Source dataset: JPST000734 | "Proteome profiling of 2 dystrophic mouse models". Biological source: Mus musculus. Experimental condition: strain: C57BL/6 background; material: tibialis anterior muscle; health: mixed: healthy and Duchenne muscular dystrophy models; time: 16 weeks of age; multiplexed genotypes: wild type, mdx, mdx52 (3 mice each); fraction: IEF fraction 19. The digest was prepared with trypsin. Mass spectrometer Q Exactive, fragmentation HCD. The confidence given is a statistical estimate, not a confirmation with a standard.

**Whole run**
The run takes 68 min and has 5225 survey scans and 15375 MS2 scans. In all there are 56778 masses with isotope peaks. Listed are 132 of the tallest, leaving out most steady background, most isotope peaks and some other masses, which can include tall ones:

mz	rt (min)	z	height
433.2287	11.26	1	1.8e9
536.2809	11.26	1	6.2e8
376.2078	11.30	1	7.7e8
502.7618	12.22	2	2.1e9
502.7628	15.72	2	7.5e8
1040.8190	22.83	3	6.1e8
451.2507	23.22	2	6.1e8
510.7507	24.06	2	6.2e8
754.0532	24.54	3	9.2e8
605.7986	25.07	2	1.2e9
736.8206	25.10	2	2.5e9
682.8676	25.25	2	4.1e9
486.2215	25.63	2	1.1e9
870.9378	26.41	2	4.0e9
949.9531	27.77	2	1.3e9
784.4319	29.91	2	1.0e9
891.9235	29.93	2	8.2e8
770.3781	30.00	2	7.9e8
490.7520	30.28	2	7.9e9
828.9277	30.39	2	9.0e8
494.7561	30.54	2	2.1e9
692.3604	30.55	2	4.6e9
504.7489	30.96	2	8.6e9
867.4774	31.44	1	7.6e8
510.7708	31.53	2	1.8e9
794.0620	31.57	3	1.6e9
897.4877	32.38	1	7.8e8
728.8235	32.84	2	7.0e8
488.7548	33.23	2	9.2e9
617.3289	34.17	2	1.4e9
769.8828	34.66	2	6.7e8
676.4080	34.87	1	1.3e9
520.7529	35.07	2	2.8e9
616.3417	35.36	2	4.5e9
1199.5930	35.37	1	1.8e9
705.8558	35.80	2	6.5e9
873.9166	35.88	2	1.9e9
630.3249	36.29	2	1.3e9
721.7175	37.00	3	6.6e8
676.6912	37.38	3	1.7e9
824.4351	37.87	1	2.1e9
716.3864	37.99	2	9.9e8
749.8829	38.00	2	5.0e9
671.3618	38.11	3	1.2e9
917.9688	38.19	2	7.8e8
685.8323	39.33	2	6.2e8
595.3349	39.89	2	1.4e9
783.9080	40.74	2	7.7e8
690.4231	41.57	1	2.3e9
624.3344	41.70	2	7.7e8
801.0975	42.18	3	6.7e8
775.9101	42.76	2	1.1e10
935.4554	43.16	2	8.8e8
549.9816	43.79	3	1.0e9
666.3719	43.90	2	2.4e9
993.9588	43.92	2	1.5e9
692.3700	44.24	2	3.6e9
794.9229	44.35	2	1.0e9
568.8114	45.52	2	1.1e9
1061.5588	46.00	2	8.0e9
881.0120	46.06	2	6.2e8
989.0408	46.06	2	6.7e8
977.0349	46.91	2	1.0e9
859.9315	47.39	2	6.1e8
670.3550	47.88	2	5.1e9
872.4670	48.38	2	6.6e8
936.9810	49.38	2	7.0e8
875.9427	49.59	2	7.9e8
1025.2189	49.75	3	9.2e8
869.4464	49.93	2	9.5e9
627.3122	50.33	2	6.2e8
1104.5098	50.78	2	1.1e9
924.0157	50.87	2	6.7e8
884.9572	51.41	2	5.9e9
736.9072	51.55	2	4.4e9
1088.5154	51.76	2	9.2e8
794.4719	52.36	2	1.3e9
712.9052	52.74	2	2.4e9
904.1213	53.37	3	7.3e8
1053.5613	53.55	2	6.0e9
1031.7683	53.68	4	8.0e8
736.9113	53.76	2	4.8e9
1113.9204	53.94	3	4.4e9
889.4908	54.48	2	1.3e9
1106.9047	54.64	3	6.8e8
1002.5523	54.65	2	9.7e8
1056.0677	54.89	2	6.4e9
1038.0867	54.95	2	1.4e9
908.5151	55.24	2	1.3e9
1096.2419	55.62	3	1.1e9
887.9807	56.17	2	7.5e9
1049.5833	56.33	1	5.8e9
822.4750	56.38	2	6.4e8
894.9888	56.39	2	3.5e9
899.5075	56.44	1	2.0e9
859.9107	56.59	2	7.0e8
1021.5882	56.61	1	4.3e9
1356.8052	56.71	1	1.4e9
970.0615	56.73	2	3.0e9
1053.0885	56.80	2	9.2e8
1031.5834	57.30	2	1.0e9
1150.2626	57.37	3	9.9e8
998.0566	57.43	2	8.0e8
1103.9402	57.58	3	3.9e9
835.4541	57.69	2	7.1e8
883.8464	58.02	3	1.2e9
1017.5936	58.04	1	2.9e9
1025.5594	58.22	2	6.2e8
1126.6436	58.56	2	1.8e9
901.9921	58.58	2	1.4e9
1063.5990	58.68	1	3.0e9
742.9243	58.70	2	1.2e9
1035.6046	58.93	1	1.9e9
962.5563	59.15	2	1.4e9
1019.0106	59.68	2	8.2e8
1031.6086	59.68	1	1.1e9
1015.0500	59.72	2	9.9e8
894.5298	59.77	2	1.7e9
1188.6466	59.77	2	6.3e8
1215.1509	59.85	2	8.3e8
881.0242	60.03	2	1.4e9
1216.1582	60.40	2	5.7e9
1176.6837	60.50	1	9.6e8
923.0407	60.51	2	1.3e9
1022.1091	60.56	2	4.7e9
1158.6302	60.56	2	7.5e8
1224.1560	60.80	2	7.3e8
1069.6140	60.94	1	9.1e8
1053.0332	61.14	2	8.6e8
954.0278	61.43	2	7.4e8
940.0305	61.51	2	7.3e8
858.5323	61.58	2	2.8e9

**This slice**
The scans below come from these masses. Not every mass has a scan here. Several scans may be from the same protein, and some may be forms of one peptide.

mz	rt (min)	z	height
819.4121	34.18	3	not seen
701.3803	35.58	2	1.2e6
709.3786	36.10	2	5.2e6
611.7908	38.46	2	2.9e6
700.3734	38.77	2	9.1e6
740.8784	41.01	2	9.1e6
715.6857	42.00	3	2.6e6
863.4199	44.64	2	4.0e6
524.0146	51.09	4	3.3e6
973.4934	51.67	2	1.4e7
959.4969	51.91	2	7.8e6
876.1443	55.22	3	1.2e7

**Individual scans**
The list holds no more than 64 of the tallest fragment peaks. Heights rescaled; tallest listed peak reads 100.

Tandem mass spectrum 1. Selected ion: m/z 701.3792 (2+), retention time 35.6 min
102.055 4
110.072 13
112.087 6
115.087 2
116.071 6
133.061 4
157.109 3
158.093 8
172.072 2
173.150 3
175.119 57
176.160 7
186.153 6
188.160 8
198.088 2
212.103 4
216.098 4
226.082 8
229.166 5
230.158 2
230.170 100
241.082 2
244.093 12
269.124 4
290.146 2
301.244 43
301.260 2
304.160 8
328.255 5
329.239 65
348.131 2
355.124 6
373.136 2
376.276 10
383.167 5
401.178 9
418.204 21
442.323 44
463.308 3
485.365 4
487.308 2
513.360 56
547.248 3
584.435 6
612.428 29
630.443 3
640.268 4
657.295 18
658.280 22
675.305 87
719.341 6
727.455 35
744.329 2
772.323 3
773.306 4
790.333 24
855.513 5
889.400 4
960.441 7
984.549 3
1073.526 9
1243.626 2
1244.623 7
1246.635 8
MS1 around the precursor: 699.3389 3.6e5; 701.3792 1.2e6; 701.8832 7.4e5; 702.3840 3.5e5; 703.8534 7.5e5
Matched peaks: y1 +R = 175.119; y2 +E = 304.160; y3 +N = 418.204; y4 +E = 547.248; y5 +Q = 675.305; y6 +N(deam) = 790.333; y7 +V = 889.400; y8 +A = 960.441; y9 +L = 1073.526; b1 +(tmt)-V = 329.239; b2 +L = 442.323; b3 +A = 513.360; b4 +V = 612.428; b5 +N(deam) = 727.455; b6 +Q = 855.513; b7 +E = 984.549; y1-18 = 157.109; y1-17 = 158.093; y3-17 = 401.178; y5-18 = 657.295; y5-17 = 658.280; y6-18 = 772.323; y6-17 = 773.306; a1 = 301.244; a3 = 485.365; a4 = 584.435; internal N(deam)Q-28 = 216.098; internal N(deam)Q = 244.093; internal N(deam)QE-18 = 355.124; internal N(deam)QE = 373.136; imm E = 102.055; imm R-17 = 112.087; tag ion = 230.170
Top hit: (tmt)-VLAVN(deam)QENER - almost certain

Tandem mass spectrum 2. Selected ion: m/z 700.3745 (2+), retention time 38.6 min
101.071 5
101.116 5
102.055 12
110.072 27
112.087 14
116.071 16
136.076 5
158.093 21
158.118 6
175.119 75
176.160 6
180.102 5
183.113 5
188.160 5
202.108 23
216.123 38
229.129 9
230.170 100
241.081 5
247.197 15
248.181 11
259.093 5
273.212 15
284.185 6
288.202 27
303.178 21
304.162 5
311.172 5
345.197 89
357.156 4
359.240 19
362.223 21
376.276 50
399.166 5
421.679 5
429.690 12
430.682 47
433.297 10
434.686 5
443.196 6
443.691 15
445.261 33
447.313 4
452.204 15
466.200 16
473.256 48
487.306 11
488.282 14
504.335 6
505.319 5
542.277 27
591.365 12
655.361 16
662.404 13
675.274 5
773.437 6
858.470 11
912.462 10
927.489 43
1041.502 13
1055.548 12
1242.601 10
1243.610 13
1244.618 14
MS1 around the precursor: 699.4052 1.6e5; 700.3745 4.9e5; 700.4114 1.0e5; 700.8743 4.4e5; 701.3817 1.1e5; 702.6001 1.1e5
Matched peaks: y1 +R = 175.119; y3 +LA = 359.240; y4 +E = 488.282; y7 +LQE = 858.470; y8 +S(-h2o) = 927.489; y9 +Q = 1055.548; b1 +(tmt)-D = 345.197; b2 +Q = 473.256; b3 +S(-h2o) = 542.277; b4 +L = 655.361; b6 +QE = 912.462; b7 +E = 1041.502; y1-17 = 158.093; y2-17 = 229.129; a2 = 445.261; internal QS(-h2o)L = 311.172; imm Q = 101.071; imm E = 102.055; imm R-17 = 112.087; tag ion = 230.170
Top hit: (tmt)-DQS(-h2o)LQEELAR - highly likely

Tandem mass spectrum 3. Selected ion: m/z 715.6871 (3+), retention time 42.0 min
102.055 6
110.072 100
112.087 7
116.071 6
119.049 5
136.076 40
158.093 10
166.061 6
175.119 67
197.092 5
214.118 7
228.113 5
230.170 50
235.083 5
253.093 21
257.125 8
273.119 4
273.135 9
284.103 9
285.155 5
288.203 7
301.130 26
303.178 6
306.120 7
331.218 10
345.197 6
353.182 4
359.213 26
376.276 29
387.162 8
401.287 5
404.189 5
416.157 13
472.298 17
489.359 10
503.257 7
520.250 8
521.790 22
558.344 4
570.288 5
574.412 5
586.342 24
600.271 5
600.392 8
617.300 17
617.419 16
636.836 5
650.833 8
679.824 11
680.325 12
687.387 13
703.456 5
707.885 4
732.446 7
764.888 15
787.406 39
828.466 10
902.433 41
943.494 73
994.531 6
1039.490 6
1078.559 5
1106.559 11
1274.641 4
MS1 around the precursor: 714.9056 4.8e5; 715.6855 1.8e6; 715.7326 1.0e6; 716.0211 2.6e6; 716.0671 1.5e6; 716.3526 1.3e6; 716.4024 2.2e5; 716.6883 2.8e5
Matched peaks: y1 +R = 175.119; y3 +ND = 404.189; y4 +V = 503.257; y5 +N = 617.300; y7 +AV = 787.406; y8 +D = 902.433; y9 +H = 1039.490; y9(2+) = 520.250; b1 +(tmt)-E = 359.213; b2 +L = 472.298; b3 +N = 586.342; b5 +EL = 828.466; b6 +D = 943.494; b7 +Y = 1106.559; b9(2+) +HD = 679.824; y1-17 = 158.093; y2-17 = 273.119; y3-17 = 387.162; y5-17 = 600.271; a1 = 331.218; a3 = 558.344; a7 = 1078.559; internal VN = 214.118; internal HD = 253.093; internal YH-28 = 273.135; internal AVN = 285.155; internal YH = 301.130; internal DYH = 416.157; imm E = 102.055; imm H = 110.072; imm R-17 = 112.087; imm Y = 136.076; tag ion = 230.170; b9(2+) M+1 = 680.325
Top hit: (tmt)-ELNELDYHDAVNVNDR - almost certain

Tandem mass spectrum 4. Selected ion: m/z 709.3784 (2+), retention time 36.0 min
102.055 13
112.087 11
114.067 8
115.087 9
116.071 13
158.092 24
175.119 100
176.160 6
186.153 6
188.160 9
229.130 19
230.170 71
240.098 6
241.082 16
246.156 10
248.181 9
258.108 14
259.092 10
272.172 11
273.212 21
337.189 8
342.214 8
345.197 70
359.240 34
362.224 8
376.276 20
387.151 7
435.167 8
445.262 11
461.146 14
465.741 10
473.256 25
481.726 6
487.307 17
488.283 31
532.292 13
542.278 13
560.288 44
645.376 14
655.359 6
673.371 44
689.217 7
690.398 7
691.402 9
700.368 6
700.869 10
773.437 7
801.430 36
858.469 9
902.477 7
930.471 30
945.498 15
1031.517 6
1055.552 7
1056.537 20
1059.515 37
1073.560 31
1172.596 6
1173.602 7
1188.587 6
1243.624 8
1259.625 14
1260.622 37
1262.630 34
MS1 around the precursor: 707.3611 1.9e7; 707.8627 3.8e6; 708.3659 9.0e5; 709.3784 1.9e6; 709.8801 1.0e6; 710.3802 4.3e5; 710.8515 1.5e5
Relative to scan 2, this peptide measures about 18.01 Da heavier. Shared peaks include scan 2's b1, b2, y1, y3, y4 and y7. Moved by the same mass: that scan's b3 to 560.288, b4 to 673.371, b6 to 930.471, b7 to 1059.515, y8 to 945.498.
Matched peaks: y1 +R = 175.119; y2 +A = 246.156; y3 +L = 359.240; y4 +E = 488.283; y7 +LQE = 858.469; y8 +S = 945.498; y9 +Q = 1073.560; b1 +(tmt)-D = 345.197; b2 +Q = 473.256; b3 +S = 560.288; b4 +L = 673.371; b5 +Q = 801.430; b6 +E = 930.471; b7 +E = 1059.515; b8 +L = 1172.596; y1-17 = 158.092; y2-17 = 229.130; y3-17 = 342.214; y9-18 = 1055.552; y9-17 = 1056.537; b3-18 = 542.278; b4-18 = 655.359; a2 = 445.262; a3 = 532.292; a4 = 645.376; a5 = 773.437; a6 = 902.477; a7 = 1031.517; prec-18(2+) = 700.368; prec-17(2+) = 700.869; internal QE-18 = 240.098; internal EE-18 = 241.082; internal QE = 258.108; internal EE = 259.092; internal QEE = 387.151; imm E = 102.055; imm R-17 = 112.087; tag ion = 230.170; b8 M+1 = 1173.602
Top hit: (tmt)-DQSLQEELAR - almost certain

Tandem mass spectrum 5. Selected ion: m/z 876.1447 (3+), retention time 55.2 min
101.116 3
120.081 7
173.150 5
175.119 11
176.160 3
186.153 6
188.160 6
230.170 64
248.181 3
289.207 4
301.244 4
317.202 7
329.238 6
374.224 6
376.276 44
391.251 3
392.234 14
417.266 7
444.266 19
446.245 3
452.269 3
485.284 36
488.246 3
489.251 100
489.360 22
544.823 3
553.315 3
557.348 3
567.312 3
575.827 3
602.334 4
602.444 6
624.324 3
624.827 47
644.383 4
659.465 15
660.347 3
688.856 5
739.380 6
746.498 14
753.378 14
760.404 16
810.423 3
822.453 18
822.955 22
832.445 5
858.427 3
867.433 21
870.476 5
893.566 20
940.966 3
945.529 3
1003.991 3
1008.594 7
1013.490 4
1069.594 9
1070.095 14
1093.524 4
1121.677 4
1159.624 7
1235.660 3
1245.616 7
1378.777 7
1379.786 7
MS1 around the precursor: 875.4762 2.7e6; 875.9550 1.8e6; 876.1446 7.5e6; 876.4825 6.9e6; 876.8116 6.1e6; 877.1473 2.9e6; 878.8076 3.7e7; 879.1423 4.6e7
Matched peaks: y1 +K(tmt) = 376.276; y2 +L = 489.360; y3 +L = 602.444; y4 +G = 659.465; y5 +S = 746.498; y6 +F = 893.566; y7 +D = 1008.594; y8 +L = 1121.677; y11 +AGE = 1378.777; y16(2+) = 1069.594; b1 +(tmt)-S = 317.202; b2 +G = 374.224; b3 +D = 489.251; b5(2+) +GK(tmt) = 452.269; b7(2+) +SE(me) = 567.312; b8(2+) +D = 624.827; b9(2+) +A = 660.347; b10(2+) +G = 688.856; b11(2+) +E = 753.378; b13(2+) +LD = 867.433; b14(2+) +F = 940.966; y13-17(2+) = 810.423; b13-18(2+) = 858.427; b16-18(2+) = 1003.991; a1 = 289.207; prec-17(3+) = 870.476; imm F = 120.081; tag ion = 230.170; y16(2+) M+1 = 1070.095; y11 M+1 = 1379.786
Top hit: (tmt)-SGDGK(tmt)SE(me)DAGELDFSGLLK(tmt) - highly likely

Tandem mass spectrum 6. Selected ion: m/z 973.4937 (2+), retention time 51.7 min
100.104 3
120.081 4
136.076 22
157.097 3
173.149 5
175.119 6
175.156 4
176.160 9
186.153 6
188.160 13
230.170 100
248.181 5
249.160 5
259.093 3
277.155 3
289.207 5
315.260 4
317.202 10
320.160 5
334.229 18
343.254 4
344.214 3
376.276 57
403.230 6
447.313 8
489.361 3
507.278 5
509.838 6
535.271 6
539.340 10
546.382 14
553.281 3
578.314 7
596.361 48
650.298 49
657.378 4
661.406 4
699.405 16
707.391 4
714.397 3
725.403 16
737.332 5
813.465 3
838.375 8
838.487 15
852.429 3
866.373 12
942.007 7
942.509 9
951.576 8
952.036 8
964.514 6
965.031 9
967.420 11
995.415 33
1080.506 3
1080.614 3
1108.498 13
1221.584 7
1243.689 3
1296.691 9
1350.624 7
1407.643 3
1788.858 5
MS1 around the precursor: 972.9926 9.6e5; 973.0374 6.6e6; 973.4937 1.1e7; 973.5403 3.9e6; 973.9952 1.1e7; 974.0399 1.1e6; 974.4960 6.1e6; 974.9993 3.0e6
Matched peaks: y1 +K(tmt) = 376.276; y2 +Y = 539.340; y3 +G = 596.361; y4 +E = 725.403; y5 +L = 838.487; y6 +I = 951.576; y7 +E = 1080.614; y9 +SE = 1296.691; b1 +(tmt)-S = 317.202; b2 +W(diox) = 535.271; b3 +D = 650.298; b4 +S = 737.332; b5 +E = 866.373; b6 +E = 995.415; b7 +I = 1108.498; b8 +L = 1221.584; b9 +E = 1350.624; b10 +G = 1407.643; y4-18 = 707.391; a1 = 289.207; a2 = 507.278; a5 = 838.375; a6 = 967.420; a7 = 1080.506; internal EE = 259.093; imm Y = 136.076; tag ion = 230.170
Top hit: (tmt)-SW(diox)DSEEILEGYK(tmt) - highly likely

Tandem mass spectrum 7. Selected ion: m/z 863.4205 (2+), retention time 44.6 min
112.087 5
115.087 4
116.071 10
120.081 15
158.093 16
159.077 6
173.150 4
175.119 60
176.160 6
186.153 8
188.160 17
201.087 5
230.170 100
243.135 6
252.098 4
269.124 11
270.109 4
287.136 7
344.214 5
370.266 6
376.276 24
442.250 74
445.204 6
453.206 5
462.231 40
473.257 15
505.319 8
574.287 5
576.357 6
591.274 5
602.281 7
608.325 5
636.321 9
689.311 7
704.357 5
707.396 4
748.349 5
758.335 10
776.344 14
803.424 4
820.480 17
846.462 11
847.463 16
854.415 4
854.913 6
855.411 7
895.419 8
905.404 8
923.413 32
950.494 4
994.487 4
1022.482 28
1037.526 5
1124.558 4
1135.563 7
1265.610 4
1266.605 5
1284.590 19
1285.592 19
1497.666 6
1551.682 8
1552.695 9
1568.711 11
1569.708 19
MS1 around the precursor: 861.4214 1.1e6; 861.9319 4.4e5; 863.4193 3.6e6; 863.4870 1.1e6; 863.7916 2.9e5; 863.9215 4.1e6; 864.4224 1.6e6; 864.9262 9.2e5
Matched peaks: y1 +R = 175.119; y4 +SAE = 462.231; y5 +E = 591.274; y6 +I = 704.357; y7 +V = 803.424; y8 +F = 950.494; y9 +S = 1037.526; y10 +S = 1124.558; y11 +C(cam) = 1284.590; b2 +(tmt)-PD = 442.250; b3 +C(cam) = 602.281; b4 +S = 689.311; b5 +S = 776.344; b6 +F = 923.413; b7 +V = 1022.482; b8 +I = 1135.563; y1-17 = 158.093; y2-17 = 287.136; y4-17 = 445.204; b5-18 = 758.335; b6-18 = 905.404; a3 = 574.287; a5 = 748.349; a6 = 895.419; a7 = 994.487; prec-18(2+) = 854.415; prec-17(2+) = 854.913; internal SA = 159.077; internal AE = 201.087; internal IE = 243.135; imm R-17 = 112.087; imm F = 120.081; tag ion = 230.170; prec-17(2+) M+1 = 855.411; y11 M+1 = 1285.592
Top hit: (tmt)-PDC(cam)SSFVIESAER - almost certain

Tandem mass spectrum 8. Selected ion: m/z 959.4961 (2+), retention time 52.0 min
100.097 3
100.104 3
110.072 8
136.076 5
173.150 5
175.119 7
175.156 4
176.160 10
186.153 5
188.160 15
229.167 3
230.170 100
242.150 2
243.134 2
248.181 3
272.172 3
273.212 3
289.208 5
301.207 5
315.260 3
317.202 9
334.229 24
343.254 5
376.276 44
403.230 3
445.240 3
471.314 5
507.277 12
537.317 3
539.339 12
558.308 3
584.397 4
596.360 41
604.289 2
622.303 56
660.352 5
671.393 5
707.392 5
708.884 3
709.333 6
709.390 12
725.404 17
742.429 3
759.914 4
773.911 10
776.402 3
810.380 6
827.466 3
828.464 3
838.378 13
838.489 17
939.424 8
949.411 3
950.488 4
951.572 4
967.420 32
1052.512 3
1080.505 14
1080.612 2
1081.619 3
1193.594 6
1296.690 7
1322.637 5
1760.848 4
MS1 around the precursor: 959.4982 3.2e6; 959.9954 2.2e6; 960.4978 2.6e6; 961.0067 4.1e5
Compared with scan 6, the neutral mass is about 28.00 Da lighter. The peaks in common include that scan's y1, y2, y3, y4, y5, y6, y7 and y9. Moved by the same mass: that scan's b2 to 507.277, b3 to 622.303, b4 to 709.333, b5 to 838.378, b6 to 967.420.
Matched peaks: y1 +K(tmt) = 376.276; y2 +Y = 539.339; y3 +G = 596.360; y4 +E = 725.404; y5 +L = 838.489; y6 +I = 951.572; y7 +E = 1080.612; y9 +SE = 1296.690; b1 +(tmt)-S = 317.202; b2 +W(kyn) = 507.277; b3 +D = 622.303; b4 +S = 709.333; b5 +E = 838.378; b6 +E = 967.420; b7 +I = 1080.505; b8 +L = 1193.594; b9 +E = 1322.637; y4-18 = 707.392; b3-18 = 604.289; b6-18 = 949.411; a1 = 289.208; a5 = 810.380; a6 = 939.424; a7 = 1052.512; prec-18(2+) = 950.488; internal EI = 243.134; imm Y = 136.076; tag ion = 230.170; y7 M+1 = 1081.619
Top hit: (tmt)-SW(kyn)DSEEILEGYK(tmt) - highly likely

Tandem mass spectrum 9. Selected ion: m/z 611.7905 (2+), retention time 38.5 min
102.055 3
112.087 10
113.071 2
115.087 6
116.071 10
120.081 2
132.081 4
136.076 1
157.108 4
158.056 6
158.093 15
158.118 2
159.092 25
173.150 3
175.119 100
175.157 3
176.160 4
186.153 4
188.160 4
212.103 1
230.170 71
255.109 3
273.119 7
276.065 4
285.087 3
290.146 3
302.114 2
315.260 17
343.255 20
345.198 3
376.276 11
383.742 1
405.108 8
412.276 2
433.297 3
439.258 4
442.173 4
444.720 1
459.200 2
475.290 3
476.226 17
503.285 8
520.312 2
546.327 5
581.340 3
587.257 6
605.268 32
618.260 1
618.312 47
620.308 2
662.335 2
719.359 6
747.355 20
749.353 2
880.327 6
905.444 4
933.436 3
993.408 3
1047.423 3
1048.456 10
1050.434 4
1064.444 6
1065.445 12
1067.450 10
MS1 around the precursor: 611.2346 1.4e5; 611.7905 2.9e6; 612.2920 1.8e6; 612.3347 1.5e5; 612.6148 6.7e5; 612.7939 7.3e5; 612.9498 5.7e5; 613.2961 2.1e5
Matched peaks: y1 +R = 175.119; y2 +D = 290.146; y3 +W = 476.226; y4 +Q(deam) = 605.268; y6 +C(cam)D = 880.327; b1 +(tmt)-I = 343.255; b2 +C(cam) = 503.285; b3 +D = 618.312; b4 +Q(deam) = 747.355; b5 +W = 933.436; b6 +D = 1048.456; y1-18 = 157.108; y1-17 = 158.093; y2-17 = 273.119; y3-17 = 459.200; y4-18 = 587.257; a1 = 315.260; a2 = 475.290; a4 = 719.359; a5 = 905.444; internal C(cam)D = 276.065; internal WD = 302.114; internal C(cam)DQ(deam) = 405.108; imm R-17 = 112.087; imm W = 159.092; tag ion = 230.170
Top hit: (tmt)-IC(cam)DQ(deam)WDR - almost certain

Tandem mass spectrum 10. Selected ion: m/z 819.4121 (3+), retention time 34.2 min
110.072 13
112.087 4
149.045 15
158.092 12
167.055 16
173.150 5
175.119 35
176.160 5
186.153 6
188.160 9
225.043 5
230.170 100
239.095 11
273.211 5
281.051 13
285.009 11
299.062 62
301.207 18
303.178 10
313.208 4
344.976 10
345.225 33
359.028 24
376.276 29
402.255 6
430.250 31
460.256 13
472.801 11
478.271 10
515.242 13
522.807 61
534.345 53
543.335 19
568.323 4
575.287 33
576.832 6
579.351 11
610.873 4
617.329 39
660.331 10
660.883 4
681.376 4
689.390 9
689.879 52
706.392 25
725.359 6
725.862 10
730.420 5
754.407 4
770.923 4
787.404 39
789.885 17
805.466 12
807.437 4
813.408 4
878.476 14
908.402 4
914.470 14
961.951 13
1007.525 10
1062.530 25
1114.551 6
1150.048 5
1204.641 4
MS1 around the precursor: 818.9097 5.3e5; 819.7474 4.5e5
Matched peaks: y1 +K(tmt) = 376.276; y3 +GT = 534.345; y6 +TGD = 807.437; y7 +A = 878.476; y12(2+) = 725.359; b1 +(tmt)-A = 301.207; b2 +E = 430.250; b3 +L = 543.335; b4 +Y = 706.392; b5 +V = 805.466; b7 +SD = 1007.525; b12(2+) = 789.885; b16(2+) = 961.951; a1 = 273.211; a2 = 402.255; prec-18(3+) = 813.408; imm R-17 = 112.087; tag ion = 230.170; y12(2+) M+1 = 725.862
Top hit: (tmt)-AELYVSDREGNDATGDGTK(tmt) - almost certain

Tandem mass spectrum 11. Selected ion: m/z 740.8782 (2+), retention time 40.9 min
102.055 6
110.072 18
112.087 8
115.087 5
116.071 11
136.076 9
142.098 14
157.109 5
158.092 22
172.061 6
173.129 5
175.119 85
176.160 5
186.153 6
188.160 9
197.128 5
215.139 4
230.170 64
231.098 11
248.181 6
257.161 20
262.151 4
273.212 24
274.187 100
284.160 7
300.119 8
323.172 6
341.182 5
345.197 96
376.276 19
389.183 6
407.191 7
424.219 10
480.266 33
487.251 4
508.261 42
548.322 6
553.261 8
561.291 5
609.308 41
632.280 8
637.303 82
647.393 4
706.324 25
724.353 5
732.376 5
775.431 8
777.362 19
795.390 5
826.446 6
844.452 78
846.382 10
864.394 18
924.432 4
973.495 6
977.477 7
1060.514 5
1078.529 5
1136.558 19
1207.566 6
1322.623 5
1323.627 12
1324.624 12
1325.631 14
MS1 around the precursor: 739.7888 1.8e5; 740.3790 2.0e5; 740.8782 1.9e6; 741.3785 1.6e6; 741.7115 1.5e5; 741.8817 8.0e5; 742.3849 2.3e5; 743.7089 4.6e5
Matched peaks: y1 +R = 175.119; y2 +V = 274.187; y7 = 775.431; y8 +S(-h2o) = 844.452; y9 +E = 973.495; y9(2+) = 487.251; y10 +Y = 1136.558; b1 +(tmt)-D = 345.197; b2 +Y = 508.261; b3 +E = 637.303; b4 +S(-h2o) = 706.324; b5 +A = 777.362; b6 +S = 864.394; b7 +L = 977.477; b8 +T = 1078.529; b9 +E = 1207.566; y1-18 = 157.109; y1-17 = 158.092; y2-17 = 257.161; y8-18 = 826.446; b6-18 = 846.382; b8-18 = 1060.514; a2 = 480.266; a3 = 609.308; internal LT-18 = 197.128; internal LT = 215.139; internal TE = 231.098; internal S(-h2o)ASL = 341.182; imm E = 102.055; imm R-17 = 112.087; imm Y = 136.076; tag ion = 230.170
Top hit: (tmt)-DYES(-h2o)ASLTEVR - highly likely

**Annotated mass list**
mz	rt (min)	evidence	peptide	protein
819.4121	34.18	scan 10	(tmt)-AELYVSDREGNDATGDGTK(tmt)	Nars1
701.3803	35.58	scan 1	(tmt)-VLAVN(deam)QENER	Actn2
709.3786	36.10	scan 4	(tmt)-DQSLQEELAR	Actn2
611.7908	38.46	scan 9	(tmt)-IC(cam)DQ(deam)WDR	Actn2
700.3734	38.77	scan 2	(tmt)-DQS(-h2o)LQEELAR	Actn2
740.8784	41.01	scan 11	(tmt)-DYES(-h2o)ASLTEVR	Actn2
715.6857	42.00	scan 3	(tmt)-ELNELDYHDAVNVNDR	Actn2
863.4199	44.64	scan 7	(tmt)-PDC(cam)SSFVIESAER	Mybpc2
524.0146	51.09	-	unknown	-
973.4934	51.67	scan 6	(tmt)-SW(diox)DSEEILEGYK(tmt)	Nars1
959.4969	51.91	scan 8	(tmt)-SW(kyn)DSEEILEGYK(tmt)	Nars1
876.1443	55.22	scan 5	(tmt)-SGDGK(tmt)SE(me)DAGELDFSGLLK(tmt)	Mybpc2

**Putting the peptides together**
- Scans 1, 2, 3, 4, 9 and 11: 5 peptides of Alpha-actinin-2 (Actn2, Q9JI91). These scans cover residues 272-281, 428-438, 467-482, 486-492 and 622-631 of its 894 residues.
- Scans 5 and 7: 2 peptides of Myosin-binding protein C, fast-type (Mybpc2, Q5XKE0). These scans cover residues 167-185 and 593-605 of its 1136 residues.
- Scans 6, 8 and 10: 2 peptides of Asparagine--tRNA ligase, cytoplasmic (Nars1, Q8BP47). These scans cover residues 15-33 and 490-501 of its 559 residues.